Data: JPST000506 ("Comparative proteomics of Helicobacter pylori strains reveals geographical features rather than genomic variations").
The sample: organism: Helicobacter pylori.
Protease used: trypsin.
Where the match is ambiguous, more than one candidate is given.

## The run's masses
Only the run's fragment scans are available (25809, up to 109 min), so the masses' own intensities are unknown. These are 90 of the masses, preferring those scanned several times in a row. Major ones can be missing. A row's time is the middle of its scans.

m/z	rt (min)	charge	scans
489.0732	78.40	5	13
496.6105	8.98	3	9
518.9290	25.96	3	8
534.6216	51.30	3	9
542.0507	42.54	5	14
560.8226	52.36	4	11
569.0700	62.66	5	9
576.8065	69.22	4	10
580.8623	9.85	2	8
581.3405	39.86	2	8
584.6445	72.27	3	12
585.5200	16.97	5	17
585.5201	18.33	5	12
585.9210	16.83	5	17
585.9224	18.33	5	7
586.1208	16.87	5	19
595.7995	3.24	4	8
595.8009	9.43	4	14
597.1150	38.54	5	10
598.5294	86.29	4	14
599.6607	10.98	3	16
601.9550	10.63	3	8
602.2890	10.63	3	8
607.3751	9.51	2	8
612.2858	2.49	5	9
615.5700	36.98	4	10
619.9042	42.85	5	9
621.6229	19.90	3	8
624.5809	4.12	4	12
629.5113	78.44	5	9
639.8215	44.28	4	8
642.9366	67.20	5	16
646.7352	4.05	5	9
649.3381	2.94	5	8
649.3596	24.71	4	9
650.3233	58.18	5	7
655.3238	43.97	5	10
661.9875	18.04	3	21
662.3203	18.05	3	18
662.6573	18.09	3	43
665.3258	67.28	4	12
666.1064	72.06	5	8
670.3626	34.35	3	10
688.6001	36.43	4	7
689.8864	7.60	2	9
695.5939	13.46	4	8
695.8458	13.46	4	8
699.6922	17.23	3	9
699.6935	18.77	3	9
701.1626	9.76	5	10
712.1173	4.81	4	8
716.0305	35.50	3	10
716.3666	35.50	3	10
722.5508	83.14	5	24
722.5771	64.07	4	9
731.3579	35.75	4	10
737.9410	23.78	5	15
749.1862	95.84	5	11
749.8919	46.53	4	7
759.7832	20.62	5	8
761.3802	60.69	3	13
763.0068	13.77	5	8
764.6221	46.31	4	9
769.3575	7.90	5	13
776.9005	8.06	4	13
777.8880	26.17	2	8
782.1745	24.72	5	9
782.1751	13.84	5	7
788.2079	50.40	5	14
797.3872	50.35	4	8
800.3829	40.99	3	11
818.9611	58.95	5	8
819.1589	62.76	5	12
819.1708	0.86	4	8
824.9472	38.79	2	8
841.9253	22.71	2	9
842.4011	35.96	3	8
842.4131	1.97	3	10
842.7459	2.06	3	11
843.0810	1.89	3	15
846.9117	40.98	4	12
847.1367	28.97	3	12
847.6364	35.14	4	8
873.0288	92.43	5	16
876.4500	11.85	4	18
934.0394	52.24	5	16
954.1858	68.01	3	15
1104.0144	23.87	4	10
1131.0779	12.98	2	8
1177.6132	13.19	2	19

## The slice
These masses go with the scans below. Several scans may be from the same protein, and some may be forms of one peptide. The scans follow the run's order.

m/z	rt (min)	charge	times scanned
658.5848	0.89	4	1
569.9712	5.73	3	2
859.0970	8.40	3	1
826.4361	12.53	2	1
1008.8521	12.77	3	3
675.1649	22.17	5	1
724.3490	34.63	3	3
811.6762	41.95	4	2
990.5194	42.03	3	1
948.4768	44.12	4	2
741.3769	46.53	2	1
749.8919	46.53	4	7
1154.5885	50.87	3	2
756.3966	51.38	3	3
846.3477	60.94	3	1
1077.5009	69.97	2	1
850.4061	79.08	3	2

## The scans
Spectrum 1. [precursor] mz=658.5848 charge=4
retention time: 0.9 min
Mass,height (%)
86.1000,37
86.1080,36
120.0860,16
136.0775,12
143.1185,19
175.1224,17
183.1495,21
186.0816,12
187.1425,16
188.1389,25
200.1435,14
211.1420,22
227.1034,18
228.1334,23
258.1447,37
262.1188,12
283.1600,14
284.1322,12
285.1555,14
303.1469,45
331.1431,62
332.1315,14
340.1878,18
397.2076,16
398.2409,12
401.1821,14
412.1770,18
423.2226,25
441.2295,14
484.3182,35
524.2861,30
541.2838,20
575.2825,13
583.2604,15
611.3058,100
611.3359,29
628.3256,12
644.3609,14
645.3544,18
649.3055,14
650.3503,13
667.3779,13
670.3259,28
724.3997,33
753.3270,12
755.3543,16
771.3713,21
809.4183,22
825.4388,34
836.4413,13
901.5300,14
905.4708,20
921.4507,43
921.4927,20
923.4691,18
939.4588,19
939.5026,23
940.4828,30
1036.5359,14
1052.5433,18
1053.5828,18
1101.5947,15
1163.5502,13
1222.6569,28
Ion assignments:
m/z 143.1185: a1
m/z 175.1224: y1
m/z 285.1555: internal-NIG
m/z 303.1469: a2
m/z 331.1431: b2
m/z 340.1878: internal-PIE
m/z 398.2409: internal-NIGL
m/z 524.2861: y4
m/z 541.2838: b4
m/z 611.3058: y5
m/z 670.3259: b5
m/z 724.3997: y6
m/z 771.3713: b6
m/z 809.4183: y15-NH3++
m/z 825.4388: y7
m/z 921.4927: y8-H2O
m/z 939.5026: y8
m/z 1222.6569: y11
Best hit: (cam)-IC(cam)PIETPEGQNIGLINTLSTFTR
Reliability: about even
Competing matches: (cam)-IC(cam)PIETPEGQNIGLLNTLSTFTR (about even)
These differ only by I and L, which have the same mass.
From: Bifunctional DNA-directed RNA polymerase subunit beta-beta' (rpoBC, O25806)

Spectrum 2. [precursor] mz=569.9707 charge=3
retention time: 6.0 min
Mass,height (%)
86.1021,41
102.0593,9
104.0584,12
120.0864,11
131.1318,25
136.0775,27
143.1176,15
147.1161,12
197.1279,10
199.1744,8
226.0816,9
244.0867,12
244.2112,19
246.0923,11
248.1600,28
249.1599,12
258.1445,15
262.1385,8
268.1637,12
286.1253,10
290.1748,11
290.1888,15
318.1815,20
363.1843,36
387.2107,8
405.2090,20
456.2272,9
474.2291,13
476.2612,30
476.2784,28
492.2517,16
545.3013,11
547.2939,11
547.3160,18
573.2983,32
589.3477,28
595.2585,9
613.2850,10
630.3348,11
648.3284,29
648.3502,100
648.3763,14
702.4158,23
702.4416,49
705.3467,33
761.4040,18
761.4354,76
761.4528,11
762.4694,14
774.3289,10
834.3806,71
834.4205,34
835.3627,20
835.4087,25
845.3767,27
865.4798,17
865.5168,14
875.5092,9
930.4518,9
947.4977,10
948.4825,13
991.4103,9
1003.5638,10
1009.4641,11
Ion assignments:
m/z 143.1176: a1
m/z 248.1600: y2
m/z 290.1888: a2
m/z 318.1815: b2
m/z 363.1843: y3
m/z 405.2090: b3
m/z 474.2291: b4-H2O
m/z 476.2784: y4
m/z 492.2517: b4
m/z 547.3160: y5
m/z 573.2983: b5-H2O
m/z 630.3348: y6-H2O
m/z 648.3502: y6
m/z 705.3467: b6
m/z 761.4354: y7
m/z 930.4518: b8-NH3
m/z 947.4977: b8
m/z 1003.5638: y9
Best hit: (cam)-LFSSVNEIITAIDTK
Reliability: more likely than not
From: Bifunctional DNA-directed RNA polymerase subunit beta-beta' (rpoBC, O25806), if the peptide is right

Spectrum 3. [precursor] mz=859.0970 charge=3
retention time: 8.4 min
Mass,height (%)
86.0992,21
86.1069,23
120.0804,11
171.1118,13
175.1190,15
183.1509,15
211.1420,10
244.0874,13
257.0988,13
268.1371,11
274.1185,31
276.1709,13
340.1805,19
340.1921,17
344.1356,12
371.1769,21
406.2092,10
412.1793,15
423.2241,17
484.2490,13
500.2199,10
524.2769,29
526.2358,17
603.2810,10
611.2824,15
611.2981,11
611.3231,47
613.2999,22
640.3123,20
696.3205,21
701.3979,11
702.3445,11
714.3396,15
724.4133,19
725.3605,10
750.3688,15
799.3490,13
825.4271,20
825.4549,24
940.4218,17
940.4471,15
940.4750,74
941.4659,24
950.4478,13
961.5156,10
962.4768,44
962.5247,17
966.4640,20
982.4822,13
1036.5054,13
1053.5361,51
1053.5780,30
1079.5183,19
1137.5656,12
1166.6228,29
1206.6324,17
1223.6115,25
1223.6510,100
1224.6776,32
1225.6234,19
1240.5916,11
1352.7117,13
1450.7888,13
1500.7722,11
Ion assignments:
m/z 86.0992: immonium L/I
m/z 120.0804: immonium F
m/z 171.1118: internal-IG
m/z 175.1190: y1
m/z 183.1509: internal-PI-CO
m/z 211.1420: internal-PI
m/z 274.1185: b2
m/z 276.1709: y2
m/z 371.1769: b3
m/z 406.2092: y3-NH3
m/z 500.2199: internal-C(cam)PIE
m/z 524.2769: y4
m/z 611.3231: y5
m/z 613.2999: b5
m/z 714.3396: b6
m/z 825.4549: y7
m/z 940.4471: b8
m/z 940.4750: y8
m/z 1053.5780: y9
m/z 1166.6228: y10
m/z 1206.6324: y11-NH3
m/z 1223.6510: y11
m/z 1450.7888: y13
Best hit: IC(cam)PIETPEGQNIGLIN(deam)TLSTFTR
Reliability: about even
Competing matches: IC(cam)PIETPEGQNIGLLN(deam)TLSTFTR (about even)
These differ only by I and L, which have the same mass.
From: Bifunctional DNA-directed RNA polymerase subunit beta-beta' (rpoBC, O25806)

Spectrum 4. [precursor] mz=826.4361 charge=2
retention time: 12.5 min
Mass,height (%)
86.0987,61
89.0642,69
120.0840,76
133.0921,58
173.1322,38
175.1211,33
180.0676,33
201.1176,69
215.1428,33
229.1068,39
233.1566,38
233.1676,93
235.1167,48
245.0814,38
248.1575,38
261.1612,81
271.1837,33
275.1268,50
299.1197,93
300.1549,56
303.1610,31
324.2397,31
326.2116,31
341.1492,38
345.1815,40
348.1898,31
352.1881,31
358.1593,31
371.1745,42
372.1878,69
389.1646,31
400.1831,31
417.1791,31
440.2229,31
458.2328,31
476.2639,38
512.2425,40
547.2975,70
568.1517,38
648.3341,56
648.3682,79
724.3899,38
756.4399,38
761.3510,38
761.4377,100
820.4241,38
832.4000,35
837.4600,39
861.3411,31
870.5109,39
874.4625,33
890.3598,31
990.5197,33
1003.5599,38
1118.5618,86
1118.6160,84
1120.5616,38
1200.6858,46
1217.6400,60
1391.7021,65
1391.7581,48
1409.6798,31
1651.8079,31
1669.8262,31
Ion assignments:
m/z 86.0987: immonium L/I
m/z 233.1676: a2
m/z 248.1575: y2
m/z 261.1612: b2
m/z 300.1549: internal-AID
m/z 345.1815: y3-H2O
m/z 348.1898: b3
m/z 358.1593: internal-N(deam)EI
m/z 389.1646: internal-SSVN(deam)
m/z 476.2639: y4
m/z 547.2975: y5
m/z 648.3682: y6
m/z 761.4377: y7
m/z 1003.5599: y9
m/z 1118.6160: y10
m/z 1217.6400: y11
m/z 1391.7021: y13
Best hit: LFSSVN(deam)EIITAIDTK
Reliability: almost certain
From: Bifunctional DNA-directed RNA polymerase subunit beta-beta' (rpoBC, O25806)

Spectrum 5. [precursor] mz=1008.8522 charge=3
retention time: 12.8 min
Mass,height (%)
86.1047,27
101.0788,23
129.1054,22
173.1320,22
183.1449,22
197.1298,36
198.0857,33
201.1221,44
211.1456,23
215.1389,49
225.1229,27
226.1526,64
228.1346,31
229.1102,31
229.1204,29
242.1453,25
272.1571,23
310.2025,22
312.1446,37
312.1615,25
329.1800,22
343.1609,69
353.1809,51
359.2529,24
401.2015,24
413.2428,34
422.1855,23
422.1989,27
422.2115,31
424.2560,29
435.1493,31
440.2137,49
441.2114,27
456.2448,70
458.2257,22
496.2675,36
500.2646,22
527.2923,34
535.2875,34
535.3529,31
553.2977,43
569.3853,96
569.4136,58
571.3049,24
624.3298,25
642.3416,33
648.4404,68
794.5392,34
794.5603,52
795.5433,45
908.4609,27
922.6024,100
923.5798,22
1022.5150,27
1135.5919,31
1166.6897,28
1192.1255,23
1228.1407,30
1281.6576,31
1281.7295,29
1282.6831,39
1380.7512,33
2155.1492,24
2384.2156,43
Ion assignments:
m/z 215.1389: a2
m/z 225.1229: b2-H2O
m/z 329.1800: internal-LQS
m/z 343.1609: internal-DIN
m/z 353.1809: b3-H2O
m/z 413.2428: internal-LALD
m/z 435.1493: internal-FGDD
m/z 440.2137: b4-H2O
m/z 456.2448: internal-LDIN
m/z 458.2257: b4
m/z 553.2977: b5-H2O
m/z 571.3049: b5
m/z 624.3298: b6-H2O
m/z 642.3416: b6
m/z 794.5603: y7
m/z 922.6024: y9
m/z 1135.5919: y21++
m/z 1166.6897: y11
m/z 1192.1255: y22++
m/z 1281.7295: y12
m/z 1380.7512: y13
m/z 2155.1492: y20
Best hit: ELQSLALDINIFGDDVDEDGAPKPIVIK
Reliability: highly likely
From: Bifunctional DNA-directed RNA polymerase subunit beta-beta' (rpoBC, O25806)

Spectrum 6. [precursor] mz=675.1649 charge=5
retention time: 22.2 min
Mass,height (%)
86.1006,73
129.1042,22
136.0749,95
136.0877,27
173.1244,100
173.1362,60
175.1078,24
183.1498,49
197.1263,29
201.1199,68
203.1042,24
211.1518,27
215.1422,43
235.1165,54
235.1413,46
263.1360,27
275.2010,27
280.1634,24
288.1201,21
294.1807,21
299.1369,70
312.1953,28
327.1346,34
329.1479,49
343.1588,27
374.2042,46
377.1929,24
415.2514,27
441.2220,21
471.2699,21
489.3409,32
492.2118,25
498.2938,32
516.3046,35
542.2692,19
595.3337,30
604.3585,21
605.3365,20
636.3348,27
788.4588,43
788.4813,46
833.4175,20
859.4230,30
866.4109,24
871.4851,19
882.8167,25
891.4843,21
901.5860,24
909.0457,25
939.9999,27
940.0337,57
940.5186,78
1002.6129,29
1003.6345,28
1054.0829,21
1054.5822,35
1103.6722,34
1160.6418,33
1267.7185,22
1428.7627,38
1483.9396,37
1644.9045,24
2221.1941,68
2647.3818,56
Ion assignments:
m/z 136.0749: immonium Y
m/z 201.1199: b2
m/z 288.1201: internal-ADT
m/z 329.1479: internal-VND
m/z 343.1588: internal-NDI
m/z 374.2042: internal-PIY
m/z 415.2514: b4
m/z 489.3409: y4
m/z 492.2118: internal-YVND
m/z 498.2938: b5-H2O
m/z 516.3046: b5
m/z 595.3337: b6-H2O
m/z 604.3585: y5
m/z 636.3348: internal-PIYYV
m/z 788.4813: y7
m/z 871.4851: b8-H2O
m/z 882.8167: y23+++
m/z 891.4843: y16++
m/z 901.5860: y8
m/z 940.0337: y17++
m/z 940.5186: b17-H2O++
m/z 1002.6129: y9
m/z 1054.0829: y19++
m/z 1054.5822: y19++ isotope
m/z 1103.6722: y10
m/z 1160.6418: y21++
m/z 1428.7627: y25++
m/z 1644.9045: y15
m/z 2221.1941: y20
Best hit: SLITTPIYYVNDIPHIGHAYTTLIADTLKK
Reliability: almost certain
From: Methionine--tRNA ligase (metG, P56127)

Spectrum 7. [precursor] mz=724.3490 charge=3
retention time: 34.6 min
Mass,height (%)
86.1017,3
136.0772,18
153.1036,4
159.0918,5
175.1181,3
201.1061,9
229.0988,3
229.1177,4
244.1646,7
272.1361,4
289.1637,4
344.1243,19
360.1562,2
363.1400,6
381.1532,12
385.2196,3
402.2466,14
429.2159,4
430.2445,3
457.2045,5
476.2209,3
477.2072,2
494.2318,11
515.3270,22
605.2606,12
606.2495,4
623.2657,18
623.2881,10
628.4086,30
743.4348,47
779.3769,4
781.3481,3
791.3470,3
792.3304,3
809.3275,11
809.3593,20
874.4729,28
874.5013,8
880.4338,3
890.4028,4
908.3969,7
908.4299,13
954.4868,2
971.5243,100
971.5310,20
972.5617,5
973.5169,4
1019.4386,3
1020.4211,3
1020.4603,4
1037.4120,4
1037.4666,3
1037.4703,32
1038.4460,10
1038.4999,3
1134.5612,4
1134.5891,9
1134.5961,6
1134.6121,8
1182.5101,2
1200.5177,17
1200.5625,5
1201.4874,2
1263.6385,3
Ion assignments:
m/z 136.0772: immonium Y
m/z 159.0918: immonium W
m/z 175.1181: y1
m/z 201.1061: internal-PM-CO
m/z 229.0988: internal-PM
m/z 229.1177: internal-VE
m/z 272.1361: y2-NH3
m/z 289.1637: y2
m/z 344.1243: internal-PMD
m/z 360.1562: internal-MDI
m/z 363.1400: b3-H2O
m/z 381.1532: b3
m/z 385.2196: y3-NH3
m/z 402.2466: y3
m/z 429.2159: internal-LEW
m/z 476.2209: b4-H2O
m/z 477.2072: b4-NH3
m/z 494.2318: b4
m/z 515.3270: y4
m/z 605.2606: b5-H2O
m/z 606.2495: b5-NH3
m/z 623.2881: b5
m/z 628.4086: y5
m/z 743.4348: y6
m/z 791.3470: b6-H2O
m/z 792.3304: b6-NH3
m/z 809.3593: b6
m/z 874.4729: y7
m/z 880.4338: a7
m/z 890.4028: b7-H2O
m/z 908.4299: b7
m/z 971.5310: y8
m/z 1019.4386: b8-H2O
m/z 1020.4603: b8-NH3
m/z 1037.4703: b8
m/z 1134.5961: y9
m/z 1182.5101: b9-H2O
m/z 1200.5177: b9
m/z 1263.6385: y10
Best hit: ENHLEWVEYPMDILLNR
Reliability: about even
Competing matches: ENHLEWVEYPMDILINR (about even)
These differ only by I and L, which have the same mass.
From: Bifunctional DNA-directed RNA polymerase subunit beta-beta' (rpoBC, O25806)

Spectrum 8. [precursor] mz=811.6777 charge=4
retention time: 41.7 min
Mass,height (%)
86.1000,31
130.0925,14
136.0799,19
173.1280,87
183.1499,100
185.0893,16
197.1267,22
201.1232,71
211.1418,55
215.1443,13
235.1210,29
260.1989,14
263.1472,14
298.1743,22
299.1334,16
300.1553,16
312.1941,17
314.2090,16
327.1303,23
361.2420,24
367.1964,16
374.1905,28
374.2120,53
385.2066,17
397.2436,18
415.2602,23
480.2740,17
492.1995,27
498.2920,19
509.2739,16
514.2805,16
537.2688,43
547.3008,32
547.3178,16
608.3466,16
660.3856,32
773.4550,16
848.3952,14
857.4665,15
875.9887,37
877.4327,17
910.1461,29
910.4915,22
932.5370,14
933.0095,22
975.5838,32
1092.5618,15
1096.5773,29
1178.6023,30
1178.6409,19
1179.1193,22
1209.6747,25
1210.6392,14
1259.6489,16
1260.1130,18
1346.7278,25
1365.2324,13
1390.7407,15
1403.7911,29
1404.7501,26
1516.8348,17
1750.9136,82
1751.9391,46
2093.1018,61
Compared with scan 6, this peptide measures about 128.11 Da lighter. The peaks in common include scan 6's b2 and b4. Moved by the same mass, divided by the ion's charge: that scan's y4 to 361.2420 (y3 here), y7 to 660.3856 (y6 here), y10 to 975.5838 (y9 here), y17++ to 875.9887 (y16++ here), y20 to 2093.1018 (y19 here).
Ion assignments:
m/z 173.1280: a2
m/z 201.1232: b2
m/z 260.1989: y2
m/z 300.1553: internal-TTP
m/z 312.1941: internal-TPI
m/z 314.2090: b3
m/z 361.2420: y3
m/z 397.2436: b4-H2O
m/z 415.2602: b4
m/z 498.2920: b5-H2O
m/z 537.2688: internal-PIYY
m/z 547.3008: y5
m/z 660.3856: y6
m/z 875.9887: y16++
m/z 910.1461: y24+++
m/z 932.5370: y17++
m/z 975.5838: y9
m/z 1096.5773: y20++
m/z 1209.6747: y11
m/z 1259.6489: y22++
m/z 1346.7278: y12
m/z 1516.8348: y14
m/z 2093.1018: y19
Best hit: SLITTPIYYVNDIPHIGHAYTTLIADTLK
Reliability: almost certain
From: Methionine--tRNA ligase (metG, P56127)

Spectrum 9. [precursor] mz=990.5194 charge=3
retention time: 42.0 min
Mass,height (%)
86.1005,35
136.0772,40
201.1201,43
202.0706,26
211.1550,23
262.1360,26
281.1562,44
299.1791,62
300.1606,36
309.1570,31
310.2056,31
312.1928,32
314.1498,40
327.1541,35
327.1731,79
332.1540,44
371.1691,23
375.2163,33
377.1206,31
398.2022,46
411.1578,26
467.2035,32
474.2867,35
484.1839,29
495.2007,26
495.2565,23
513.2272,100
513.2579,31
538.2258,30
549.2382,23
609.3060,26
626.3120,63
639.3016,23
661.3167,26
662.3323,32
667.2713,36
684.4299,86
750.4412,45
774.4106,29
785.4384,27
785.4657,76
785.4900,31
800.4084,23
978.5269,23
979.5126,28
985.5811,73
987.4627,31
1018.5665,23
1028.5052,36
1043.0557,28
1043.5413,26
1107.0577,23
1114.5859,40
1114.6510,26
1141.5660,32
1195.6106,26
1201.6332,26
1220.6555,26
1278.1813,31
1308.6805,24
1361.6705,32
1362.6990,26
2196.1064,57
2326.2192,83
Ion assignments:
m/z 136.0772: immonium Y
m/z 398.2022: b5-H2O
m/z 513.2272: b6-H2O
m/z 626.3120: b7-H2O
m/z 661.3167: internal-PYASEL
m/z 750.4412: y13++
m/z 978.5269: y17++
m/z 1043.0557: y18++
m/z 1114.6510: y10-H2O
m/z 1141.5660: b21++
m/z 1362.6990: b25++
m/z 2196.1064: y19-NH3
m/z 2326.2192: y20
Best hit: GGSITDIIQEGWNVPNRIPYASELLVK
Reliability: about even
From: a variant or close relative of Bifunctional DNA-directed RNA polymerase subunit beta-beta' (rpoBC, O25806), if the peptide is right

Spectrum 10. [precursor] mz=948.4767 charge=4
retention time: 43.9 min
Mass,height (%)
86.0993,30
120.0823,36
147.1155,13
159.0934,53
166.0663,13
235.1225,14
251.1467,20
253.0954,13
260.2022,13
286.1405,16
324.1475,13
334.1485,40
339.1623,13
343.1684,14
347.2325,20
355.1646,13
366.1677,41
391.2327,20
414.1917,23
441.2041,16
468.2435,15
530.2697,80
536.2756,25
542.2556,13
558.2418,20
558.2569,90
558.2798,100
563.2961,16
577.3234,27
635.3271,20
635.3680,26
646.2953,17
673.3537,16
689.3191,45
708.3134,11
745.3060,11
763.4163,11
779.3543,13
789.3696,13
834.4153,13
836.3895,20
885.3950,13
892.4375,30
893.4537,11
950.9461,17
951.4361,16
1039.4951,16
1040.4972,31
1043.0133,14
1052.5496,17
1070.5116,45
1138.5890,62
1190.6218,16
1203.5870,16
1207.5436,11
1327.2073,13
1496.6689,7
Ion assignments:
m/z 86.0993: immonium L/I
m/z 120.0823: immonium F
m/z 147.1155: y1
m/z 251.1467: b2
m/z 347.2325: y3
m/z 366.1677: b3
m/z 414.1917: internal-GVQE
m/z 536.2756: b5
m/z 563.2961: y5
m/z 763.4163: b7
m/z 836.3895: y8
m/z 892.4375: b8
m/z 950.9461: y18++
m/z 1039.4951: b9
m/z 1043.0133: y20++
m/z 1070.5116: y10
m/z 1138.5890: b10
m/z 1207.5436: y11
Best hit: IHDLGVQEFVIINDLALGHDASIIHSFSADSESLK
Reliability: highly likely
From: a variant or close relative of Bifunctional DNA-directed RNA polymerase subunit beta-beta' (rpoBC, O25806)

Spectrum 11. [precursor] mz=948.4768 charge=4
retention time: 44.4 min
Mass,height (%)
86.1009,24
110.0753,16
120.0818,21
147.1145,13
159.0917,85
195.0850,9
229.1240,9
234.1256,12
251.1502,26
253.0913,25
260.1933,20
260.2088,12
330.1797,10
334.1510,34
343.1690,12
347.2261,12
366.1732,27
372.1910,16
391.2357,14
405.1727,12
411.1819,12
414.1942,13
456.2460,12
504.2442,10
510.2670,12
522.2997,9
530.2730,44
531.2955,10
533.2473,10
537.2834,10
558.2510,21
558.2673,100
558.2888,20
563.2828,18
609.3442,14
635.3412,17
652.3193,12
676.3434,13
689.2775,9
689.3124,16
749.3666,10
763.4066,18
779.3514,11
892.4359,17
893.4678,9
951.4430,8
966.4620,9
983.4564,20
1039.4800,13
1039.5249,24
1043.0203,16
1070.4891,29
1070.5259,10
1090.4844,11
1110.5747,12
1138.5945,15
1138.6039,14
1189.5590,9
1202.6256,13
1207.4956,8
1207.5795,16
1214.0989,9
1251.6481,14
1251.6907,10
Same precursor as scan 10. Recurring here: scan 10's b3, b7, b8, b10, y1, y3, y10 and y20++.
Ion assignments:
m/z 120.0818: immonium F
m/z 147.1145: y1
m/z 251.1502: b2
m/z 260.1933: y2
m/z 347.2261: y3
m/z 366.1732: b3
m/z 456.2460: internal-IIND
m/z 504.2442: internal-VQEF
m/z 635.3412: b6
m/z 652.3193: y12-NH3++
m/z 749.3666: y7
m/z 763.4066: b7
m/z 892.4359: b8
m/z 983.4564: y9
m/z 1039.5249: b9
m/z 1043.0203: y20++
m/z 1070.4891: y10
m/z 1138.5945: b10
m/z 1189.5590: y11-H2O
m/z 1207.5795: y11
m/z 1214.0989: y23++
m/z 1251.6907: b11
Best hit: IHDLGVQEFVIINDLALGHDASIIHSFSADSESLK
Reliability: almost certain
From: a variant or close relative of Bifunctional DNA-directed RNA polymerase subunit beta-beta' (rpoBC, O25806)

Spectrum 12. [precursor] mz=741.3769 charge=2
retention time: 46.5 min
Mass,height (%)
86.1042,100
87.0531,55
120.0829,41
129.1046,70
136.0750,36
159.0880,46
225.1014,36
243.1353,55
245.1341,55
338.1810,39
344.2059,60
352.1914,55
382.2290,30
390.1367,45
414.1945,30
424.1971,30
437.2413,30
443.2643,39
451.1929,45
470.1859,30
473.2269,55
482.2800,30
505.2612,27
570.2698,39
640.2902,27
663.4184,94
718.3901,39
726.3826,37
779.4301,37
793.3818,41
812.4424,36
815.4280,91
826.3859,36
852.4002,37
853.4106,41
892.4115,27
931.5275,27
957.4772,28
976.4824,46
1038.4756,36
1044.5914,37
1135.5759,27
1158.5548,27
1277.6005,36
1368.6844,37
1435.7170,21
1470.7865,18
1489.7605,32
Ion assignments: none made
Best hit: not identified

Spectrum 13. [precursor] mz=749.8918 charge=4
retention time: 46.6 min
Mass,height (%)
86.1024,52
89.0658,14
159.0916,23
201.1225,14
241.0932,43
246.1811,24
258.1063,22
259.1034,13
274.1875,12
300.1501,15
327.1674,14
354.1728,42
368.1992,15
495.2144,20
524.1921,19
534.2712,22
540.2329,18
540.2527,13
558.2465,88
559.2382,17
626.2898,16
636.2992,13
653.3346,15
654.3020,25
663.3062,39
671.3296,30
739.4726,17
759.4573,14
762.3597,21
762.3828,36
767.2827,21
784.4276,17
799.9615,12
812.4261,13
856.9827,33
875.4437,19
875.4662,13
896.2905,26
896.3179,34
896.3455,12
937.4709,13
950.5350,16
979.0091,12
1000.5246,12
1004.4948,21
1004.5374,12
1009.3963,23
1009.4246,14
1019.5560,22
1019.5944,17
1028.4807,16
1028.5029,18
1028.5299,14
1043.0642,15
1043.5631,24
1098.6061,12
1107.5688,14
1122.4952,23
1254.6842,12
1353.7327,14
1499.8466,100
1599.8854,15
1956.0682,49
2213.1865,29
Ion assignments:
m/z 159.0916: immonium W
m/z 201.1225: internal-SI
m/z 241.0932: b3-H2O
m/z 246.1811: y2
m/z 258.1063: internal-QE
m/z 259.1034: b3
m/z 354.1728: b4-H2O
m/z 540.2329: b6-H2O
m/z 558.2465: b6
m/z 653.3346: b7-H2O
m/z 671.3296: b7
m/z 759.4573: y7
m/z 784.4276: b8
m/z 799.9615: y14++
m/z 856.9827: y15++
m/z 1019.5944: y9
m/z 1043.0642: y18++
m/z 1043.5631: y18++ isotope
m/z 1499.8466: y13
m/z 1956.0682: y17
m/z 2213.1865: y19
Best hit: (cam)-GGSIADIIQEGWNVPNRIPYASELLVK
Reliability: less likely
From: Bifunctional DNA-directed RNA polymerase subunit beta-beta' (rpoBC, O25806), if the peptide is right

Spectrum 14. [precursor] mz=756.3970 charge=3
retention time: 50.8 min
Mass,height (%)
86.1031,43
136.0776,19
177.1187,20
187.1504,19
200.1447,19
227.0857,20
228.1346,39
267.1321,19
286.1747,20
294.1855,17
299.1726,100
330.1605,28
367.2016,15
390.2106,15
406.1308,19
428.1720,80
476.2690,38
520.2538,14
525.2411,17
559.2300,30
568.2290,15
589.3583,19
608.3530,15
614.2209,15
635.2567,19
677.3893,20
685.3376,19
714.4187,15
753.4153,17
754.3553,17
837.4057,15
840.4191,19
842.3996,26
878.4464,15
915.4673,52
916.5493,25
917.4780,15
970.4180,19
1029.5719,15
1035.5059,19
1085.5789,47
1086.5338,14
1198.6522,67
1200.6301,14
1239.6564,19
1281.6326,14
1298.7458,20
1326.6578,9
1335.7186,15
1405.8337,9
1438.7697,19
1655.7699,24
Ion assignments:
m/z 136.0776: immonium Y
m/z 228.1346: b2
m/z 286.1747: y5-H2O++
m/z 299.1726: b3
m/z 476.2690: y4
m/z 589.3583: y5
m/z 915.4673: y7
m/z 1085.5789: y9
m/z 1198.6522: y10
m/z 1239.6564: b12
m/z 1335.7186: b13-NH3
Best hit: (cam)-AVAIPSQDMVLGLYYLSLEK
Reliability: about even
From: Bifunctional DNA-directed RNA polymerase subunit beta-beta' (rpoBC, O25806), if the peptide is right

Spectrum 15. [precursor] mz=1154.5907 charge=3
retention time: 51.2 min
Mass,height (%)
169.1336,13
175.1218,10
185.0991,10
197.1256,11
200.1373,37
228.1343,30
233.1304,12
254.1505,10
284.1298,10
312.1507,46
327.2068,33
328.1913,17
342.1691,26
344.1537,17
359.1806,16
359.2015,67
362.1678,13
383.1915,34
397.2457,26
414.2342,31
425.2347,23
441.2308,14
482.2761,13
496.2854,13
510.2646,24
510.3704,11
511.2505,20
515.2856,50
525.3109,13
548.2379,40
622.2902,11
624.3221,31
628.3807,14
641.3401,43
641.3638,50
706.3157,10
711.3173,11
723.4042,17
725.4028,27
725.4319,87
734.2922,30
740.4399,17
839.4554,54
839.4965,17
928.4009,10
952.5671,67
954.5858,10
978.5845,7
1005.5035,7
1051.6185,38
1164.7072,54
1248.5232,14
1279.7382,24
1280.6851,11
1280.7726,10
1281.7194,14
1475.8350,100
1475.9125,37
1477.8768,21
Ion assignments:
m/z 175.1218: y1
m/z 200.1373: a2
m/z 228.1343: b2
m/z 254.1505: internal-GVP
m/z 327.2068: b3
m/z 359.2015: y3
m/z 383.1915: internal-PVAD
m/z 414.2342: b4
m/z 510.2646: b5-H2O
m/z 511.2505: b5-NH3
m/z 515.2856: y5
m/z 548.2379: internal-PYTAD
m/z 628.3807: y6
m/z 641.3638: b6
m/z 723.4042: b7-NH3
m/z 725.4319: y7
m/z 740.4399: b7
m/z 952.5671: y9
m/z 1051.6185: y10
m/z 1164.7072: y11
m/z 1279.7382: y12
m/z 1475.8350: y14
Best hit: (cam)-GIVSNIVPVADMPYTADGEPVDIVLNPLGVPSR
Reliability: less likely
From: Bifunctional DNA-directed RNA polymerase subunit beta-beta' (rpoBC, O25806), if the peptide is right

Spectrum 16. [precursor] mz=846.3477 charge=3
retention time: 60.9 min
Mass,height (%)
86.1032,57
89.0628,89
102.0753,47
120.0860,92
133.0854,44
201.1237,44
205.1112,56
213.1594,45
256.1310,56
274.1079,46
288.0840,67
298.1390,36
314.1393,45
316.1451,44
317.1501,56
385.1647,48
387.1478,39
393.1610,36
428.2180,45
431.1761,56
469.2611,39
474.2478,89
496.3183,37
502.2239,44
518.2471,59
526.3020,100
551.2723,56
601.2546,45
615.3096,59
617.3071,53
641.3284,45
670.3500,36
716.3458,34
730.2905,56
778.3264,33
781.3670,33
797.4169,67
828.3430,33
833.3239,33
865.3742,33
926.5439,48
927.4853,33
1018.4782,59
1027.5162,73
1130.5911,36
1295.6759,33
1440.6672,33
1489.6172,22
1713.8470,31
Ion assignments: none made
Best hit: unassigned

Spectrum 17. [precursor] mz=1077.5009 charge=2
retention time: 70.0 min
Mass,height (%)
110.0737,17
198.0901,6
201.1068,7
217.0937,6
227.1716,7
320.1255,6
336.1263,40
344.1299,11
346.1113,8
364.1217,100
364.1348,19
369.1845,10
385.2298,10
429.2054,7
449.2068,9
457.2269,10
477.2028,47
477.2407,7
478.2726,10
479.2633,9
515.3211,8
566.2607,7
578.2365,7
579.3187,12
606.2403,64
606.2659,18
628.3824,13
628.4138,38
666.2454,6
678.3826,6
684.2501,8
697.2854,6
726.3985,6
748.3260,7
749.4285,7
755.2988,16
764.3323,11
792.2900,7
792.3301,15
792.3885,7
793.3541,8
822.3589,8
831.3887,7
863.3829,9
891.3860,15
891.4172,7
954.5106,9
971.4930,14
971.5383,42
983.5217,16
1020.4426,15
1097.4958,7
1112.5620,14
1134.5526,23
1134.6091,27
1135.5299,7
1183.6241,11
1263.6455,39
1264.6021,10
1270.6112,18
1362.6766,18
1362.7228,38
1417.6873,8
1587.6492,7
Ion assignments:
m/z 110.0737: immonium H
m/z 336.1263: a3
m/z 344.1299: internal-PMD
m/z 346.1113: b3-H2O
m/z 364.1217: b3
m/z 477.2028: b4
m/z 515.3211: y4
m/z 606.2403: b5
m/z 628.4138: y5
m/z 697.2854: b11-H2O++
m/z 755.2988: b12-NH3++
m/z 764.3323: a6
m/z 792.3301: b6
m/z 891.3860: b7
m/z 954.5106: y8-NH3
m/z 971.5383: y8
m/z 1020.4426: b8
m/z 1134.6091: y9
m/z 1263.6455: y10
m/z 1362.7228: y11
Best hit: EN(-nh3)HLEWVEYPMDILLNR
Reliability: less likely
Competing matches: EN(-nh3)HLEWVEYPMDILINR (less likely)
These differ only by I and L, which have the same mass.
From: Bifunctional DNA-directed RNA polymerase subunit beta-beta' (rpoBC, O25806), if the peptide is right

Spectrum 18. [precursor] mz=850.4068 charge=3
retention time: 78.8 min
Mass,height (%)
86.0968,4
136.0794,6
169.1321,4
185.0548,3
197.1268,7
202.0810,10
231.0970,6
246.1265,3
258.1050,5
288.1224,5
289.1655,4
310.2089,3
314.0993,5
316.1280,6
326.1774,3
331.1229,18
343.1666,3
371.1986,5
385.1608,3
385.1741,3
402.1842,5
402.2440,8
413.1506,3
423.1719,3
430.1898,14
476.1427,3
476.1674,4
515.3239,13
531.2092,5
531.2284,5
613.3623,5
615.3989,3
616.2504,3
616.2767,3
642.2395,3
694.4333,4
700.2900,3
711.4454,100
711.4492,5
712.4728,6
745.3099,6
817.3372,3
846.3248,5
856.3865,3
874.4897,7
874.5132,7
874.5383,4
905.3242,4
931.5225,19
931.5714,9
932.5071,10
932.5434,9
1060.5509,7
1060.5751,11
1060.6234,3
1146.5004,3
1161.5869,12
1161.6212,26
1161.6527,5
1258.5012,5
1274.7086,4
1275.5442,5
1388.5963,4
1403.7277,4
Ion assignments:
m/z 86.0968: immonium L/I
m/z 185.0548: b2-NH3
m/z 202.0810: b2
m/z 289.1655: y2
m/z 310.2089: internal-PVL
m/z 314.0993: b3-NH3
m/z 331.1229: b3
m/z 402.2440: y3
m/z 430.1898: b4
m/z 515.3239: y4
m/z 616.2767: b5
m/z 694.4333: y6-NH3
m/z 711.4492: y6
m/z 745.3099: b6
m/z 874.5132: y7
m/z 931.5225: y8
m/z 1060.5751: y9
m/z 1146.5004: b9
m/z 1161.6212: y10
m/z 1258.5012: b10-NH3
m/z 1274.7086: y11
m/z 1275.5442: b10
m/z 1388.5963: b11
m/z 1403.7277: y12
Best hit: SNEVWEC(cam)LQEITEGYPVLLNR
Reliability: almost certain
From: Bifunctional DNA-directed RNA polymerase subunit beta-beta' (rpoBC, O25806)

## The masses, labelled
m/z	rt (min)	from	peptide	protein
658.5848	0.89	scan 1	(cam)-IC(cam)PIETPEGQNIGLINTLSTFTR (I or L uncertain)	rpoBC
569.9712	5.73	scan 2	(cam)-LFSSVNEIITAIDTK (uncertain)	rpoBC, if the peptide is right
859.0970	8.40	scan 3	IC(cam)PIETPEGQNIGLIN(deam)TLSTFTR (I or L uncertain)	rpoBC
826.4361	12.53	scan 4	LFSSVN(deam)EIITAIDTK	rpoBC
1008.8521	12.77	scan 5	ELQSLALDINIFGDDVDEDGAPKPIVIK	rpoBC
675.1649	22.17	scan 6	SLITTPIYYVNDIPHIGHAYTTLIADTLKK	metG
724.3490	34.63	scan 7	ENHLEWVEYPMDILLNR (I or L uncertain)	rpoBC
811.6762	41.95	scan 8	SLITTPIYYVNDIPHIGHAYTTLIADTLK	metG
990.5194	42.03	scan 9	GGSITDIIQEGWNVPNRIPYASELLVK (uncertain)	a variant or close relative of rpoBC, if the peptide is right
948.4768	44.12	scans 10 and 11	IHDLGVQEFVIINDLALGHDASIIHSFSADSESLK	a variant or close relative of rpoBC
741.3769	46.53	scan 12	no label	-
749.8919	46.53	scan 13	(cam)-GGSIADIIQEGWNVPNRIPYASELLVK (only a guess)	rpoBC, if the peptide is right
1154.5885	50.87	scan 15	(cam)-GIVSNIVPVADMPYTADGEPVDIVLNPLGVPSR (only a guess)	rpoBC, if the peptide is right
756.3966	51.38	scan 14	(cam)-AVAIPSQDMVLGLYYLSLEK (only a guess)	rpoBC, if the peptide is right
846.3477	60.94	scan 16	no label	-
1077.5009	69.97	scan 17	EN(-nh3)HLEWVEYPMDILLNR (only a guess)	rpoBC, if the peptide is right
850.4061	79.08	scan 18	SNEVWEC(cam)LQEITEGYPVLLNR	rpoBC

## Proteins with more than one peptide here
- Scans 1, 3, 4, 5, 7, 10, 11 and 18: 6 peptides of Bifunctional DNA-directed RNA polymerase subunit beta-beta' (rpoBC, O25806) or of its close relatives. Scans 2, 9, 13, 14, 15 and 17 may belong here too.
- Scans 6 and 8: 2 peptides of Methionine--tRNA ligase (metG, P56127). These scans cover residues 4-33 of its 650 residues.